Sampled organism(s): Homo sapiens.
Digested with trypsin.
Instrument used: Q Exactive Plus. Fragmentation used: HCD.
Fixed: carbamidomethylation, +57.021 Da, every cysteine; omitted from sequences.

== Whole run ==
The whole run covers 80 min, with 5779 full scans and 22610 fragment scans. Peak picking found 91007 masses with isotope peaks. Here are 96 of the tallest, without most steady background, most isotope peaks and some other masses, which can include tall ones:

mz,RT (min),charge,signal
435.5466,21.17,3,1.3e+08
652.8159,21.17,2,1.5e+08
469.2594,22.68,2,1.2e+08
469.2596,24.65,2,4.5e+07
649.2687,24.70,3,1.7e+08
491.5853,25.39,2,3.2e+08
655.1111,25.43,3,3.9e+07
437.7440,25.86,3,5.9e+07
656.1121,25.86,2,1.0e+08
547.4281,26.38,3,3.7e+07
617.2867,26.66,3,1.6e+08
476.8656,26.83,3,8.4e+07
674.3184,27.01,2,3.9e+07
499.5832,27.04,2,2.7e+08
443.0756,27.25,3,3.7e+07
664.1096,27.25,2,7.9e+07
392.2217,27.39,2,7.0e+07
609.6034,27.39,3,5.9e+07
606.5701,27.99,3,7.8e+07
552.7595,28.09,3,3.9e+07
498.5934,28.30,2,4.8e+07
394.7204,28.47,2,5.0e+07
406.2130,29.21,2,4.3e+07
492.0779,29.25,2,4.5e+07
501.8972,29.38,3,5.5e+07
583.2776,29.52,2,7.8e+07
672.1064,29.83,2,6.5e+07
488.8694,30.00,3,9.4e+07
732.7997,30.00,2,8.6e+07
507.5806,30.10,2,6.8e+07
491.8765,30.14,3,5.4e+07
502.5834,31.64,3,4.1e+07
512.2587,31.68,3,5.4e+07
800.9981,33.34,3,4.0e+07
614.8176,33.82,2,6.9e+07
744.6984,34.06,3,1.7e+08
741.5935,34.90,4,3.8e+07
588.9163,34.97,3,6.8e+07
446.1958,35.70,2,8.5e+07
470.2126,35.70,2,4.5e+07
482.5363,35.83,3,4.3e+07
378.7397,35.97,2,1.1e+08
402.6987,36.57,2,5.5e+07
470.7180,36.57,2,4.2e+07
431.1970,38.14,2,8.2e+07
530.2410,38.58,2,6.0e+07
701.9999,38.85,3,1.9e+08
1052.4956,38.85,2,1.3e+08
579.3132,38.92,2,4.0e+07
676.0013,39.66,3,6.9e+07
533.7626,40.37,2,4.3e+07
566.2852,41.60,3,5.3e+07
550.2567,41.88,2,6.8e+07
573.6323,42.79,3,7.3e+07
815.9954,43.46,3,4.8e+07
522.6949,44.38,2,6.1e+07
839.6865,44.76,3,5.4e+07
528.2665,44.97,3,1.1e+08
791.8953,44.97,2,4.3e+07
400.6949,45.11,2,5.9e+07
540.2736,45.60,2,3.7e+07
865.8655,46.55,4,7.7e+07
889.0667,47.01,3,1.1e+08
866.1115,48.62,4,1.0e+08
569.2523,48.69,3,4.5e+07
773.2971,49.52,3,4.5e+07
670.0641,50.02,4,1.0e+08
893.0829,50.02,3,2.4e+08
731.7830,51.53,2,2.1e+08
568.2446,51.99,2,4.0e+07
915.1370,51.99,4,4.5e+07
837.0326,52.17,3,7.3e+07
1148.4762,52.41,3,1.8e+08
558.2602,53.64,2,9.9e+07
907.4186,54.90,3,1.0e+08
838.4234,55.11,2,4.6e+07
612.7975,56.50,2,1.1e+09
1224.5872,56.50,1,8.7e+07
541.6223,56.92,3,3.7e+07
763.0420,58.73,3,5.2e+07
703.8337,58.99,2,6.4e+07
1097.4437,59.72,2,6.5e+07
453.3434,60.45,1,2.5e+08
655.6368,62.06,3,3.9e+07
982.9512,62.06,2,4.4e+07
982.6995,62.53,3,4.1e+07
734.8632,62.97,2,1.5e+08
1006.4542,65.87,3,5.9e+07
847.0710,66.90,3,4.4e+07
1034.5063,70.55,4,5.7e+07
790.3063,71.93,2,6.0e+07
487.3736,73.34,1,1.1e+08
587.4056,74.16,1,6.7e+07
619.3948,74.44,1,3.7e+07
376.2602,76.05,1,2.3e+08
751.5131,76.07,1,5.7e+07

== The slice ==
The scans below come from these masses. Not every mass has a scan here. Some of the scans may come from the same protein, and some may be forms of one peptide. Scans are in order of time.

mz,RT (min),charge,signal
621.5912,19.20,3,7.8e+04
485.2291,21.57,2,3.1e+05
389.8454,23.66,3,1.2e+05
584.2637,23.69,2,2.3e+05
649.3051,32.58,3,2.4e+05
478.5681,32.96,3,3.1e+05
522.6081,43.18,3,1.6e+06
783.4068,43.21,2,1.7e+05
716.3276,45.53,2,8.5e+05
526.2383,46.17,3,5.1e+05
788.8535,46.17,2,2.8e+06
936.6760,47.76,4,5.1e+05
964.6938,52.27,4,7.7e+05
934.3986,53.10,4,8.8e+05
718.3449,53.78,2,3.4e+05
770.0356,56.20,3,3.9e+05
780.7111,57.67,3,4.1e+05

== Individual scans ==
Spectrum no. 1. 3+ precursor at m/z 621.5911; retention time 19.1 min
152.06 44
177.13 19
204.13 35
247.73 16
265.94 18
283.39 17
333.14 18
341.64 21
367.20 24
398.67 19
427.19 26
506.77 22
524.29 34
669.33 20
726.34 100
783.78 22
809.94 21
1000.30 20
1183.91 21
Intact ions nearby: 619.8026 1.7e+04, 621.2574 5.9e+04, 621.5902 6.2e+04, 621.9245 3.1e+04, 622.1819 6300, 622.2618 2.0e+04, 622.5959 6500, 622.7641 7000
Possible identities:
* GNRGS(ph)GGGGGGGGQGSTNYGK at M+1 - probable, 90%
Marked peaks:
152.06 44 ?
177.13 19 ?
204.13 35 y2
247.73 16 ?
265.94 18 ?
283.39 17 ?
333.14 18 ?
341.64 21 ?
367.20 24 y3
398.67 19 b11-H3PO4++
427.19 26 b12-H3PO4++
506.77 22 ?
524.29 34 ?
669.33 20 y6
726.34 100 y7
783.78 22 ?
809.94 21 ?
1000.30 20 ?
1183.91 21 ?

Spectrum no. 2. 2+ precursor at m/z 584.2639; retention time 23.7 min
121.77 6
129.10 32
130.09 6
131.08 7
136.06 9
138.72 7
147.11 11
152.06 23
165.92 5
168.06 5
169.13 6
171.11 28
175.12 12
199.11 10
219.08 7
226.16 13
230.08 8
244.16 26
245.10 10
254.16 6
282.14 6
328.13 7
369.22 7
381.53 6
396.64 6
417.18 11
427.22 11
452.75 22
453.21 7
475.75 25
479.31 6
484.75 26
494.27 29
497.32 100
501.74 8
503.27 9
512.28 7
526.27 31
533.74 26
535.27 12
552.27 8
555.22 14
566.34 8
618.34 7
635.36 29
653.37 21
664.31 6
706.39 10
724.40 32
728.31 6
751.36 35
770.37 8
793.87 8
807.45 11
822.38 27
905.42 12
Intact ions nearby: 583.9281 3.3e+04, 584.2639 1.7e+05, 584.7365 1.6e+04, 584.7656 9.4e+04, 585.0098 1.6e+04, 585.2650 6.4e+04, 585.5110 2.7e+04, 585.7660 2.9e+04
Possible identities:
* TPM(ox)ASS(ph)PRPK - secure, 99%
Marked peaks:
121.77 6 ?
129.10 32 y1-H2O
130.09 6 y1-NH3
131.08 7 ?
136.06 9 ?
138.72 7 ?
147.11 11 y1
152.06 23 ?
165.92 5 ?
168.06 5 ?
169.13 6 ?
171.11 28 a2
175.12 12 ?
199.11 10 b2
219.08 7 int. M(ox)A
226.16 13 y2-H2O
230.08 8 ?
244.16 26 y2
245.10 10 int. PM(ox)
254.16 6 int. PR
282.14 6 b3-CH4SO
328.13 7 b3-H2O
369.22 7 ?
381.53 6 ?
396.64 6 ?
417.18 11 b4
427.22 11 ?
452.75 22 ?
453.21 7 ?
475.75 25 ?
479.31 6 y4-H2O
484.75 26 y9-H3PO4++
494.27 29 ?
497.32 100 y4
501.74 8 y9-CH4SO++
503.27 9 ?
512.28 7 ?
526.27 31 ?
533.74 26 y9++
535.27 12 precursor-H3PO4++
552.27 8 precursor-CH4SO++
555.22 14 ?
566.34 8 y5-H3PO4
618.34 7 ?
635.36 29 ?
653.37 21 y6-H3PO4
664.31 6 y5
706.39 10 ?
724.40 32 y7-H3PO4
728.31 6 ?
751.36 35 y6
770.37 8 ?
793.87 8 ?
807.45 11 ?
822.38 27 y7
905.42 12 y8-CH4SO

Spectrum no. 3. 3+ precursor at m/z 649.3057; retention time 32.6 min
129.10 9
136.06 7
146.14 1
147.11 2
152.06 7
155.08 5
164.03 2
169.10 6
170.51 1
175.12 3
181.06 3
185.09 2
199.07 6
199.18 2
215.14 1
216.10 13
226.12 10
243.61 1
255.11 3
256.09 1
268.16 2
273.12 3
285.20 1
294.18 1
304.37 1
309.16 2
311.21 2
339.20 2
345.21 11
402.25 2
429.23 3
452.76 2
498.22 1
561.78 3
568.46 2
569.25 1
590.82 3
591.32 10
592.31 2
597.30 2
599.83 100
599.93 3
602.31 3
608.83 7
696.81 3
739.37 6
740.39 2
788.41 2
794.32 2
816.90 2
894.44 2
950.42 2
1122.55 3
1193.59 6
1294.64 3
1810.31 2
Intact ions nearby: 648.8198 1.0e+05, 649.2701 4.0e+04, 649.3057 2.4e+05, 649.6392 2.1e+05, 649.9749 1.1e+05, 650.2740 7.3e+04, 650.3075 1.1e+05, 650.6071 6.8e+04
Possible identities:
* SQGPALTAS(ph)QSVHEQPTK - uncertain, 55%
* SQGPALTASQS(ph)VHEQPTK - uncertain, 40%
These differ only in where the modification sits.
Marked peaks, taking the likeliest candidate:
129.10 9 y1-H2O
136.06 7 ?
146.14 1 ?
147.11 2 y1
152.06 7 ?
155.08 5 ?
164.03 2 ?
169.10 6 ?
170.51 1 ?
175.12 3 ?
181.06 3 ?
185.09 2 ?
199.07 6 b2-NH3
199.18 2 ?
215.14 1 ?
216.10 13 b2
226.12 10 int. GPA
243.61 1 ?
255.11 3 b3-H2O
256.09 1 b3-NH3
268.16 2 ?
273.12 3 b3
285.20 1 ?
294.18 1 ?
304.37 1 ?
309.16 2 ?
311.21 2 ?
339.20 2 int. GPAL
345.21 11 y3
402.25 2 ?
429.23 3 ?
452.76 2 ?
498.22 1 ?
561.78 3 y10-H3PO4++
568.46 2 ?
569.25 1 ?
590.82 3 ?
591.32 10 ?
592.31 2 ?
597.30 2 y11-H3PO4++
599.83 100 ?
599.93 3 ?
602.31 3 y5
608.83 7 ?
696.81 3 y12++
739.37 6 y6
740.39 2 ?
788.41 2 y15-H3PO4++
794.32 2 ?
816.90 2 ?
894.44 2 ?
950.42 2 ?
1122.55 3 y10-H3PO4
1193.59 6 y11-H3PO4
1294.64 3 y12-H3PO4
1810.31 2 ?

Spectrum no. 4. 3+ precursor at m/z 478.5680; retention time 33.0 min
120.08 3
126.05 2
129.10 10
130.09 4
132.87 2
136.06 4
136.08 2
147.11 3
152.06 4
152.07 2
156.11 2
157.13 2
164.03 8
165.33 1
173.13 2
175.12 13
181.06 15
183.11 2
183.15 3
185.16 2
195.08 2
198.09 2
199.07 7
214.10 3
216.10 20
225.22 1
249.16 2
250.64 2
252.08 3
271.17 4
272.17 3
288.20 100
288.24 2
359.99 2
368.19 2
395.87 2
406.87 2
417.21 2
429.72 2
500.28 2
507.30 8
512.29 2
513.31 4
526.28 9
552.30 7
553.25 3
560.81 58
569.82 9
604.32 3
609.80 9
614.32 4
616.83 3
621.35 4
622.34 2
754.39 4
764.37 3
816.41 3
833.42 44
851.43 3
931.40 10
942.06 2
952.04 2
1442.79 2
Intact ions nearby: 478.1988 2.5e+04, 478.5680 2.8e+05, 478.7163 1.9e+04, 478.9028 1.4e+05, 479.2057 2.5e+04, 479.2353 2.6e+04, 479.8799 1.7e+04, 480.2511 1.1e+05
Possible identities:
* SQPIRAS(ph)NPDLR - secure, 99%
Marked peaks:
120.08 3 ?
126.05 2 ?
129.10 10 ?
130.09 4 ?
132.87 2 ?
136.06 4 ?
136.08 2 ?
147.11 3 ?
152.06 4 ?
152.07 2 ?
156.11 2 ?
157.13 2 ?
164.03 8 ?
165.33 1 ?
173.13 2 ?
175.12 13 y1
181.06 15 ?
183.11 2 ?
183.15 3 ?
185.16 2 ?
195.08 2 ?
198.09 2 b2-H2O
199.07 7 b2-NH3
214.10 3 ?
216.10 20 b2
225.22 1 ?
249.16 2 ?
250.64 2 y4++
252.08 3 ?
271.17 4 y2-NH3
272.17 3 ?
288.20 100 y2
288.24 2 ?
359.99 2 ?
368.19 2 ?
395.87 2 ?
406.87 2 y10+++
417.21 2 ?
429.72 2 ?
500.28 2 y4
507.30 8 ?
512.29 2 y9-H3PO4++
513.31 4 ?
526.28 9 ?
552.30 7 ?
553.25 3 ?
560.81 58 y10-H3PO4++
569.82 9 ?
604.32 3 ?
609.80 9 y10++
614.32 4 y5
616.83 3 ?
621.35 4 ?
622.34 2 ?
754.39 4 y7-H3PO4
764.37 3 ?
816.41 3 ?
833.42 44 ?
851.43 3 ?
931.40 10 ?
942.06 2 ?
952.04 2 ?
1442.79 2 ?

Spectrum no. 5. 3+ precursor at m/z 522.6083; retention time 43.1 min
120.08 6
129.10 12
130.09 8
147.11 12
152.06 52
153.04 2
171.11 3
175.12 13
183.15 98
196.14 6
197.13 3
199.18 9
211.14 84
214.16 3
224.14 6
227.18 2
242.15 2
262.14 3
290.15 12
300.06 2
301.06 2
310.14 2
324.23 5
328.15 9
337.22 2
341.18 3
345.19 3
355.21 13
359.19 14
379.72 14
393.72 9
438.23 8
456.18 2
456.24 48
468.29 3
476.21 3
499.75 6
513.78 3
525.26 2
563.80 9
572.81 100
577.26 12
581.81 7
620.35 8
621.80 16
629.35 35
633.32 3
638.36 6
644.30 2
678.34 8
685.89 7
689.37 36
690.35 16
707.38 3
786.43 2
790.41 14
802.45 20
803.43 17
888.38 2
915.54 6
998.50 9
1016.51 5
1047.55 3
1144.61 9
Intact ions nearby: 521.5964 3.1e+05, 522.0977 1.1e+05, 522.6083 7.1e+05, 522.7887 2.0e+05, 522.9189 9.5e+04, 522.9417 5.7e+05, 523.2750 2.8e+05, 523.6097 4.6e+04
Possible identities:
* PLLPTRPPAS(ph)PPDK - secure, 98%
Marked peaks:
120.08 6 ?
129.10 12 y1-H2O
130.09 8 y1-NH3
147.11 12 y1
152.06 52 ?
153.04 2 ?
171.11 3 ?
175.12 13 ?
183.15 98 a2
196.14 6 ?
197.13 3 ?
199.18 9 int. LL-CO
211.14 84 b2
214.16 3 ?
224.14 6 ?
227.18 2 int. LL
242.15 2 ?
262.14 3 y2
290.15 12 ?
300.06 2 ?
301.06 2 ?
310.14 2 int. PPD
324.23 5 b3
328.15 9 ?
337.22 2 ?
341.18 3 y3-H2O
345.19 3 ?
355.21 13 int. PTR
359.19 14 y3
379.72 14 ?
393.72 9 ?
438.23 8 y4-H2O
456.18 2 ?
456.24 48 y4
468.29 3 int. LPTR
476.21 3 ?
499.75 6 ?
513.78 3 ?
525.26 2 y5-H3PO4
563.80 9 ?
572.81 100 y11-H3PO4++
577.26 12 ?
581.81 7 ?
620.35 8 int. PTRPPA
621.80 16 y11++
629.35 35 y12-H3PO4++
633.32 3 ?
638.36 6 ?
644.30 2 ?
678.34 8 y12++
685.89 7 y13-H3PO4++
689.37 36 ?
690.35 16 ?
707.38 3 ?
786.43 2 ?
790.41 14 y8-H3PO4
802.45 20 ?
803.43 17 ?
888.38 2 y8
915.54 6 ?
998.50 9 ?
1016.51 5 ?
1047.55 3 y10-H3PO4
1144.61 9 y11-H3PO4

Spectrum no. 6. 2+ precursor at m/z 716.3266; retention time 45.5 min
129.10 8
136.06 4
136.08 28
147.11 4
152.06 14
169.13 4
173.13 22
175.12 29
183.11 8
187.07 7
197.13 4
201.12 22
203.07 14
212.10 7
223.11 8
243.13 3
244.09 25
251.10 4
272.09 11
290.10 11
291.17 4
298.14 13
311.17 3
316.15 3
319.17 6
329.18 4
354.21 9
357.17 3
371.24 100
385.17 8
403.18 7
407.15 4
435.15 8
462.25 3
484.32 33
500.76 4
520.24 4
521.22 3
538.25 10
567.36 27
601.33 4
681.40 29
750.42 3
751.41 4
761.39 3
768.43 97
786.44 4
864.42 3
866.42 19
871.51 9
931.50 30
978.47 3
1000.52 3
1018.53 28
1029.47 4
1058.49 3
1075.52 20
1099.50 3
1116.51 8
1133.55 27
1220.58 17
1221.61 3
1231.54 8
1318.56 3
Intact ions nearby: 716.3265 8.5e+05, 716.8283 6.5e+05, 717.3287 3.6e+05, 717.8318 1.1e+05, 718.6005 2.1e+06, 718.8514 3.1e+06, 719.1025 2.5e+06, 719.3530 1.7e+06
Possible identities:
* LSDSYSNT(ph)LPVR - secure, 98%
Marked peaks:
129.10 8 ?
136.06 4 ?
136.08 28 immonium Y
147.11 4 ?
152.06 14 ?
169.13 4 int. PV-CO
173.13 22 a2
175.12 29 y1
183.11 8 b2-H2O
187.07 7 ?
197.13 4 int. PV
201.12 22 b2
203.07 14 int. SD
212.10 7 ?
223.11 8 int. SY-CO
243.13 3 ?
244.09 25 ?
251.10 4 int. SY
272.09 11 int. SDS-H2O
290.10 11 int. SDS
291.17 4 ?
298.14 13 b3-H2O
311.17 3 ?
316.15 3 b3
319.17 6 ?
329.18 4 ?
354.21 9 y3-NH3
357.17 3 ?
371.24 100 y3
385.17 8 b4-H2O
403.18 7 b4
407.15 4 ?
435.15 8 ?
462.25 3 ?
484.32 33 y4
500.76 4 ?
520.24 4 ?
521.22 3 ?
538.25 10 ?
567.36 27 y5-H3PO4
601.33 4 ?
681.40 29 y6-H3PO4
750.42 3 ?
751.41 4 ?
761.39 3 ?
768.43 97 y7-H3PO4
786.44 4 ?
864.42 3 ?
866.42 19 y7
871.51 9 ?
931.50 30 y8-H3PO4
978.47 3 ?
1000.52 3 ?
1018.53 28 y9-H3PO4
1029.47 4 y8
1058.49 3 ?
1075.52 20 ?
1099.50 3 ?
1116.51 8 y9
1133.55 27 y10-H3PO4
1220.58 17 y11-H3PO4
1221.61 3 ?
1231.54 8 y10
1318.56 3 y11
Probably mixed in: GEGLPNFDNNNIK [z=2] - y1 147.11, b2 187.07, b3 244.09, b4 357.17, y7 864.42, y9 1075.52

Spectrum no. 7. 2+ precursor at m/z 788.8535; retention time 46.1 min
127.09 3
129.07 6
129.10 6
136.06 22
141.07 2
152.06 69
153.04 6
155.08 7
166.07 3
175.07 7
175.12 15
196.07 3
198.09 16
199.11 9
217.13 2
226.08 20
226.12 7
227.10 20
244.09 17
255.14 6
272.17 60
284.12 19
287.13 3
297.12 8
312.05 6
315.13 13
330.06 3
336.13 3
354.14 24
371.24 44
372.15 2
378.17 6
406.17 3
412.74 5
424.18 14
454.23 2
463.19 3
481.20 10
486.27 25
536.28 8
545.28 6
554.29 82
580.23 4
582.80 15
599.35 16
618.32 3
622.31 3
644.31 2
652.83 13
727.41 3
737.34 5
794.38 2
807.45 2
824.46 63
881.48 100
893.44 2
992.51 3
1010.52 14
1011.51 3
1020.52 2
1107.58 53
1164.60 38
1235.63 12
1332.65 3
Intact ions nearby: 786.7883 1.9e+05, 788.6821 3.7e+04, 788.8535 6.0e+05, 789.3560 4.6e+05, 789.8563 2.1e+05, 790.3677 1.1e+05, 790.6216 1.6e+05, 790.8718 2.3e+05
Possible identities:
* SSS(ph)AGPEGPQLDVPR - secure, 98%
Marked peaks:
127.09 3 int. GP-CO
129.07 6 int. AG
129.10 6 ?
136.06 22 ?
141.07 2 ?
152.06 69 ?
153.04 6 ?
155.08 7 int. GP
166.07 3 ?
175.07 7 b2
175.12 15 y1
196.07 3 ?
198.09 16 ?
199.11 9 int. PE-CO
217.13 2 ?
226.08 20 ?
226.12 7 int. PQ
227.10 20 int. PE
244.09 17 b3-H3PO4
255.14 6 y2-NH3
272.17 60 y2
284.12 19 int. GPE
287.13 3 ?
297.12 8 ?
312.05 6 ?
315.13 13 b4-H3PO4
330.06 3 ?
336.13 3 ?
354.14 24 ?
371.24 44 y3
372.15 2 b5-H3PO4
378.17 6 ?
406.17 3 ?
412.74 5 y7++
424.18 14 ?
454.23 2 int. PQLD
463.19 3 ?
481.20 10 ?
486.27 25 y4
536.28 8 ?
545.28 6 y10-H2O++
554.29 82 y10++
580.23 4 ?
582.80 15 y11++
599.35 16 y5
618.32 3 y12++
622.31 3 ?
644.31 2 ?
652.83 13 y13-H3PO4++
727.41 3 y6
737.34 5 ?
794.38 2 ?
807.45 2 ?
824.46 63 y7
881.48 100 y8
893.44 2 ?
992.51 3 y9-H2O
1010.52 14 y9
1011.51 3 ?
1020.52 2 ?
1107.58 53 y10
1164.60 38 y11
1235.63 12 y12
1332.65 3 ?

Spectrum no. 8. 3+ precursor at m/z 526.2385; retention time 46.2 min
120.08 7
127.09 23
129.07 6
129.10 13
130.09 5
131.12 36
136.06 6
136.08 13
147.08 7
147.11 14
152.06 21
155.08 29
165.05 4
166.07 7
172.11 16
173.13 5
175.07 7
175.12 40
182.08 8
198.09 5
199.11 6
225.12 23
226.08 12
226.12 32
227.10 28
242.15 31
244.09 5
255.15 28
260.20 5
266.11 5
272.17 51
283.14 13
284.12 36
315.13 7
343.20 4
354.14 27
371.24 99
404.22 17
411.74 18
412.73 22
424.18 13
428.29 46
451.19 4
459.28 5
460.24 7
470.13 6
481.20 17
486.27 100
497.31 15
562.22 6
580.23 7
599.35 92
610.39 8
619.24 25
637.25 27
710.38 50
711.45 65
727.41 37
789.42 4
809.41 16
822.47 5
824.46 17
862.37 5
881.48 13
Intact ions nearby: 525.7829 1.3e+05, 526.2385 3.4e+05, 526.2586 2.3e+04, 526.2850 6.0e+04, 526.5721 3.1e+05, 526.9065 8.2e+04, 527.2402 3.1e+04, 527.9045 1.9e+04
Same neutral mass as scan 7, at another charge and at about the same time. The peaks in common include scan 7's y2, y3, y4, y5, y6, y7, y7++ and y8.
Possible identities:
* SSS(ph)AGPEGPQLDVPR - probable, 85%
* SS(ph)SAGPEGPQLDVPR - outside chance, 10%
* S(ph)SSAGPEGPQLDVPR - outside chance, 5%
These differ only in where the modification sits.
Marked peaks, taking the likeliest candidate:
120.08 7 ?
127.09 23 int. GP-CO
129.07 6 int. AG
129.10 13 ?
130.09 5 ?
131.12 36 ?
136.06 6 ?
136.08 13 ?
147.08 7 a2
147.11 14 ?
152.06 21 ?
155.08 29 int. GP
165.05 4 ?
166.07 7 ?
172.11 16 ?
173.13 5 ?
175.07 7 b2
175.12 40 y1
182.08 8 ?
198.09 5 ?
199.11 6 int. PE-CO
225.12 23 ?
226.08 12 ?
226.12 32 int. PQ
227.10 28 int. PE
242.15 31 int. QL
244.09 5 b3-H3PO4
255.15 28 y2-NH3
260.20 5 ?
266.11 5 int. GPE-H2O
272.17 51 y2
283.14 13 int. GPQ
284.12 36 int. GPE
315.13 7 b4-H3PO4
343.20 4 ?
354.14 27 ?
371.24 99 y3
404.22 17 y7-NH3++
411.74 18 ?
412.73 22 y7++
424.18 13 ?
428.29 46 ?
451.19 4 ?
459.28 5 ?
460.24 7 ?
470.13 6 b5
481.20 17 ?
486.27 100 y4
497.31 15 ?
562.22 6 ?
580.23 7 ?
599.35 92 y5
610.39 8 ?
619.24 25 ?
637.25 27 ?
710.38 50 y6-NH3
711.45 65 ?
727.41 37 y6
789.42 4 ?
809.41 16 ?
822.47 5 ?
824.46 17 y7
862.37 5 ?
881.48 13 y8

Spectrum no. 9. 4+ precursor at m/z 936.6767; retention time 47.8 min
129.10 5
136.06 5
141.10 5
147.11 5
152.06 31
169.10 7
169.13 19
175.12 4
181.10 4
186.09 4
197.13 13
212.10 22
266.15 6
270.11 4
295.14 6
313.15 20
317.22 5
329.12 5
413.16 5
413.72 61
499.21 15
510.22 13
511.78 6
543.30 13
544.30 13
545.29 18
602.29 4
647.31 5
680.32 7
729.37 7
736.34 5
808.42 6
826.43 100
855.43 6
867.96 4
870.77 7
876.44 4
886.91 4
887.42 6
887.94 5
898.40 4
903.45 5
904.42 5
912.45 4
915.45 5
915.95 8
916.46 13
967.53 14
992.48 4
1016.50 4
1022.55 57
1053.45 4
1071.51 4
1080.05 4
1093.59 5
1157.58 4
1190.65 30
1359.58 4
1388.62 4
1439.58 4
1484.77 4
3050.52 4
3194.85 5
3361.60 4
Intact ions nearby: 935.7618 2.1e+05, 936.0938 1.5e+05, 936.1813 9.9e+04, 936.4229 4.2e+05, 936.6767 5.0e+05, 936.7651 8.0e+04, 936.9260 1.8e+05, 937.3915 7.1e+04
Possible identities:
* MSQPGS(ph)PSPKTPTPSTPGDTQPNT(ph)PAPVPPAEDGIK at M+2 - outside chance, 10%
* MSQPGSPS(ph)PKTPTPSTPGDTQPNT(ph)PAPVPPAEDGIK at M+2 - outside chance, 10%
* MSQPGS(ph)PS(ph)PKTPTPSTPGDTQPNTPAPVPPAEDGIK at M+2 - outside chance, 5%
* something else - favoured, 75%
These differ only in where the modification sits.
Marked peaks, taking the likeliest candidate:
129.10 5 y1-H2O
136.06 5 ?
141.10 5 int. PA-CO
147.11 5 y1
152.06 31 ?
169.10 7 int. PA
169.13 19 int. PV-CO
175.12 4 ?
181.10 4 ?
186.09 4 ?
197.13 13 int. PV
212.10 22 int. PN
266.15 6 int. PAP
270.11 4 int. PGD
295.14 6 int. SQP-H2O
313.15 20 int. SQP
317.22 5 y3
329.12 5 b3-H2O
413.16 5 int. PAED
413.72 61 y8++
499.21 15 int. PGDTQ
510.22 13 int. PPAED
511.78 6 y10++
543.30 13 ?
544.30 13 ?
545.29 18 ?
602.29 4 ?
647.31 5 ?
680.32 7 ?
729.37 7 y7
736.34 5 ?
808.42 6 y8-H2O
826.43 100 y8
855.43 6 ?
867.96 4 ?
870.77 7 ?
876.44 4 ?
886.91 4 ?
887.42 6 ?
887.94 5 ?
898.40 4 ?
903.45 5 ?
904.42 5 ?
912.45 4 ?
915.45 5 ?
915.95 8 ?
916.46 13 ?
967.53 14 ?
992.48 4 ?
1016.50 4 ?
1022.55 57 y10
1053.45 4 ?
1071.51 4 ?
1080.05 4 ?
1093.59 5 y11
1157.58 4 ?
1190.65 30 y12
1359.58 4 ?
1388.62 4 ?
1439.58 4 ?
1484.77 4 y15-H3PO4
3050.52 4 ?
3194.85 5 ?
3361.60 4 ?

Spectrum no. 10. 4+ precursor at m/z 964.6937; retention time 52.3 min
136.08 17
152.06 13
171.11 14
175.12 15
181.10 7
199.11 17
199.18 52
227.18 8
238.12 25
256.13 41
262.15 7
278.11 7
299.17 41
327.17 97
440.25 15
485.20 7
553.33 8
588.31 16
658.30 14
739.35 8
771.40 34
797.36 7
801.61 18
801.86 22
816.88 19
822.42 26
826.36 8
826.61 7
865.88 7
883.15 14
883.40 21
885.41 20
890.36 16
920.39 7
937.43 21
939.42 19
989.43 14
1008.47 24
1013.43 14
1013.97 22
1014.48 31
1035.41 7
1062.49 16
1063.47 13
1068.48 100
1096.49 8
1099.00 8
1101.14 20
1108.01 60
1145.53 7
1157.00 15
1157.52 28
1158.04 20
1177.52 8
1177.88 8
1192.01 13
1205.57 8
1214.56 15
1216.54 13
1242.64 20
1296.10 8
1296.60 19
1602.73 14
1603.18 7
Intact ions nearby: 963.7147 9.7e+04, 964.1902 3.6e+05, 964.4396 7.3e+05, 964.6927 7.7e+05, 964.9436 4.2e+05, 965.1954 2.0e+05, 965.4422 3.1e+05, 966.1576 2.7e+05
Possible identities:
* LIPTGAPGSNEQYNVGMVGTHGLETSHADSFS(ph)GSISR at M+2 - uncertain, 50%
* LIPTGAPGSNEQYNVGMVGTHGLETSHADSFSGS(ph)ISR at M+2 - outside chance, 35%
* something else - outside chance, 15%
These differ only in where the modification sits.
Marked peaks, taking the likeliest candidate:
136.08 17 immonium Y
152.06 13 ?
171.11 14 ?
175.12 15 y1
181.10 7 ?
199.11 17 ?
199.18 52 a2
227.18 8 b2
238.12 25 int. PTG-H2O
256.13 41 int. PTG
262.15 7 y2
278.11 7 ?
299.17 41 ?
327.17 97 int. PTGA
440.25 15 ?
485.20 7 int. PGSNE
553.33 8 b6
588.31 16 y6-H3PO4
658.30 14 ?
739.35 8 ?
771.40 34 ?
797.36 7 ?
801.61 18 ?
801.86 22 ?
816.88 19 y16-H3PO4++
822.42 26 y8-H3PO4
826.36 8 ?
826.61 7 ?
865.88 7 y16++
883.15 14 ?
883.40 21 ?
885.41 20 y17-H3PO4++
890.36 16 ?
920.39 7 y8
937.43 21 y9-H3PO4
939.42 19 ?
989.43 14 ?
1008.47 24 y10-H3PO4
1013.43 14 y19++
1013.97 22 y20-H3PO4++
1014.48 31 y20-H3PO4++ M+1
1035.41 7 y9
1062.49 16 ?
1063.47 13 ?
1068.48 100 ?
1096.49 8 ?
1099.00 8 ?
1101.14 20 y31+++
1108.01 60 y22-H3PO4++
1145.53 7 y11-H3PO4
1157.00 15 y22++
1157.52 28 ?
1158.04 20 ?
1177.52 8 y34+++
1177.88 8 ?
1192.01 13 ?
1205.57 8 ?
1214.56 15 y24-H3PO4++
1216.54 13 ?
1242.64 20 ?
1296.10 8 y25-H3PO4++
1296.60 19 y25-H3PO4++ M+1
1602.73 14 ?
1603.18 7 ?

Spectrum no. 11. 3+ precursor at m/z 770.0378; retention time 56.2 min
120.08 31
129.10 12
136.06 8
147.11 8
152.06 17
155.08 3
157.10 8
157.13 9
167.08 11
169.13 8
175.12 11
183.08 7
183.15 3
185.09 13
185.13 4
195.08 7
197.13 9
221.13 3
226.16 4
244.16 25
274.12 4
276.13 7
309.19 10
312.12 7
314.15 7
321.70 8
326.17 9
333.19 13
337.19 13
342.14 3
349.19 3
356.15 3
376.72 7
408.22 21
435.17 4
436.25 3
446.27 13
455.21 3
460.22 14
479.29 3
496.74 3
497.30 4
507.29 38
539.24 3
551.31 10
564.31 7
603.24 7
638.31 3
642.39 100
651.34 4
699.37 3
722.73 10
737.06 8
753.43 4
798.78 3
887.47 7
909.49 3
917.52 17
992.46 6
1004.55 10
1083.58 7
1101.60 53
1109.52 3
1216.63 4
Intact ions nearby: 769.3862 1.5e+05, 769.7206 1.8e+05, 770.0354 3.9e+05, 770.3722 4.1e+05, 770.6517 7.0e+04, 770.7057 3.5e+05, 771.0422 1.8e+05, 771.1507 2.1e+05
Possible identities:
* AS(ph)PVAVGSSGAGADPSFQPVLSAR - secure, 99%
Marked peaks:
120.08 31 immonium F
129.10 12 int. VG-CO
136.06 8 ?
147.11 8 ?
152.06 17 ?
155.08 3 ?
157.10 8 int. VG
157.13 9 ?
167.08 11 int. PS-H2O
169.13 8 int. PV-CO
175.12 11 y1
183.08 7 ?
183.15 3 ?
185.09 13 int. PS
185.13 4 ?
195.08 7 ?
197.13 9 int. PV
221.13 3 ?
226.16 4 ?
244.16 25 ?
274.12 4 ?
276.13 7 int. FQ
309.19 10 ?
312.12 7 ?
314.15 7 ?
321.70 8 y6++
326.17 9 ?
333.19 13 y3
337.19 13 b4-H3PO4
342.14 3 ?
349.19 3 ?
356.15 3 ?
376.72 7 y7-H2O++
408.22 21 b5-H3PO4
435.17 4 b4
436.25 3 ?
446.27 13 y4
455.21 3 ?
460.22 14 int. PSFQ
479.29 3 ?
496.74 3 ?
497.30 4 ?
507.29 38 b6-H3PO4
539.24 3 ?
551.31 10 y10++
564.31 7 b7-H3PO4
603.24 7 ?
638.31 3 ?
642.39 100 y6
651.34 4 ?
699.37 3 ?
722.73 10 ?
737.06 8 ?
753.43 4 y7-NH3
798.78 3 ?
887.47 7 ?
909.49 3 ?
917.52 17 y8
992.46 6 ?
1004.55 10 y9
1083.58 7 y10-H2O
1101.60 53 y10
1109.52 3 b14-H3PO4
1216.63 4 y11

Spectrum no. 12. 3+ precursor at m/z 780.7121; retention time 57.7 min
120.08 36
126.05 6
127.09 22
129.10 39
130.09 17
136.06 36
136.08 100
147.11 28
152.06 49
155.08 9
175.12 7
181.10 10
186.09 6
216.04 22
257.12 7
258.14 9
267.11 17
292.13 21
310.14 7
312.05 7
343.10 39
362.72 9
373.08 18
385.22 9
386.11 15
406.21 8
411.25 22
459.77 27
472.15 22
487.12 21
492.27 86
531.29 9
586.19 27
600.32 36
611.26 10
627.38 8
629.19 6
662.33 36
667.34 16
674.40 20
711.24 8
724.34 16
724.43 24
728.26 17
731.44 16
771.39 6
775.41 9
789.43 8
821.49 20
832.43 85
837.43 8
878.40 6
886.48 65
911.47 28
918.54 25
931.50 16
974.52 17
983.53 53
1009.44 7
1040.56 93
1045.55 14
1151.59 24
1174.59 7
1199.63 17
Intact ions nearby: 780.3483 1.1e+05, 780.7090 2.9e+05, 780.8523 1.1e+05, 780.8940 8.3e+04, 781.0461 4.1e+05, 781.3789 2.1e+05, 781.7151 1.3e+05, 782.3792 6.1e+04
Possible identities:
* GSKS(ph)PDLLMYQGPPDTAEIIK - favoured, 80%
* GS(ph)KSPDLLMYQGPPDTAEIIK - outside chance, 10%
These differ only in where the modification sits.
Marked peaks, taking the likeliest candidate:
120.08 36 ?
126.05 6 ?
127.09 22 ?
129.10 39 y1-H2O
130.09 17 y1-NH3
136.06 36 ?
136.08 100 immonium Y
147.11 28 y1
152.06 49 ?
155.08 9 ?
175.12 7 ?
181.10 10 ?
186.09 6 ?
216.04 22 ?
257.12 7 ?
258.14 9 ?
267.11 17 ?
292.13 21 ?
310.14 7 int. PPD
312.05 7 ?
343.10 39 ?
362.72 9 ?
373.08 18 ?
385.22 9 ?
386.11 15 ?
406.21 8 ?
411.25 22 ?
459.77 27 ?
472.15 22 ?
487.12 21 ?
492.27 86 y9++
531.29 9 ?
586.19 27 ?
600.32 36 ?
611.26 10 int. PPDTAE
627.38 8 ?
629.19 6 ?
662.33 36 ?
667.34 16 b7-H3PO4
674.40 20 y6
711.24 8 ?
724.34 16 ?
724.43 24 ?
728.26 17 ?
731.44 16 ?
771.39 6 ?
775.41 9 ?
789.43 8 y7
821.49 20 ?
832.43 85 ?
837.43 8 ?
878.40 6 b8
886.48 65 y8
911.47 28 b9-H3PO4
918.54 25 ?
931.50 16 ?
974.52 17 ?
983.53 53 y9
1009.44 7 b9
1040.56 93 y10
1045.55 14 ?
1151.59 24 y11-NH3
1174.59 7 ?
1199.63 17 ?

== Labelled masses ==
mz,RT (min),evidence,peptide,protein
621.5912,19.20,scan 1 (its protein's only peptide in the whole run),GNRGS(ph)GGGGGGGGQGSTNYGK at M+1,HNRNPAB (rests on one peptide)
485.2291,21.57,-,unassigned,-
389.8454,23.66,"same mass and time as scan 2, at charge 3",TPM(ox)ASS(ph)PRPK,HP1BP3
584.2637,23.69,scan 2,TPM(ox)ASS(ph)PRPK,HP1BP3
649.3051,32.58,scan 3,SQGPALTAS(ph)QSVHEQPTK (site uncertain),TNIK
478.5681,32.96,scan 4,SQPIRAS(ph)NPDLR,TNIK
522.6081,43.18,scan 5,PLLPTRPPAS(ph)PPDK,AHDC1
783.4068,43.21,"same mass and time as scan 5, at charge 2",PLLPTRPPAS(ph)PPDK,AHDC1
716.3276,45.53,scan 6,LSDSYSNT(ph)LPVR,BAIAP2
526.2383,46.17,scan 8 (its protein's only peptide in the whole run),SSS(ph)AGPEGPQLDVPR (site uncertain),CBFA2T3 (rests on one peptide)
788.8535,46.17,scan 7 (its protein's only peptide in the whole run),SSS(ph)AGPEGPQLDVPR,CBFA2T3 (rests on one peptide)
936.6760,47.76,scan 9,MSQPGS(ph)PSPKTPTPSTPGDTQPNT(ph)PAPVPPAEDGIK at M+2 (only a guess),"CHD4, if the peptide is right"
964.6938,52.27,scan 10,LIPTGAPGSNEQYNVGMVGTHGLETSHADSFS(ph)GSISR at M+2 (site uncertain),TNIK
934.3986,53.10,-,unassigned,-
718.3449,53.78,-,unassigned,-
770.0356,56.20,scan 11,AS(ph)PVAVGSSGAGADPSFQPVLSAR,AHDC1
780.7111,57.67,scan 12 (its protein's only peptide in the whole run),GSKS(ph)PDLLMYQGPPDTAEIIK (site uncertain),KGD4 (rests on one peptide)

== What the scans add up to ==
- Scans 3, 4 and 10: 3 peptides of TRAF2 and NCK-interacting protein kinase (TNIK, Q9UKE5). These scans cover residues 600-617, 701-712 and 863-899 of its 1360 residues.
- Scans 5 and 11: 2 peptides of Transcription factor Gibbin (AHDC1, Q5TGY3). These scans cover residues 37-50 and 895-918 of its 1603 residues.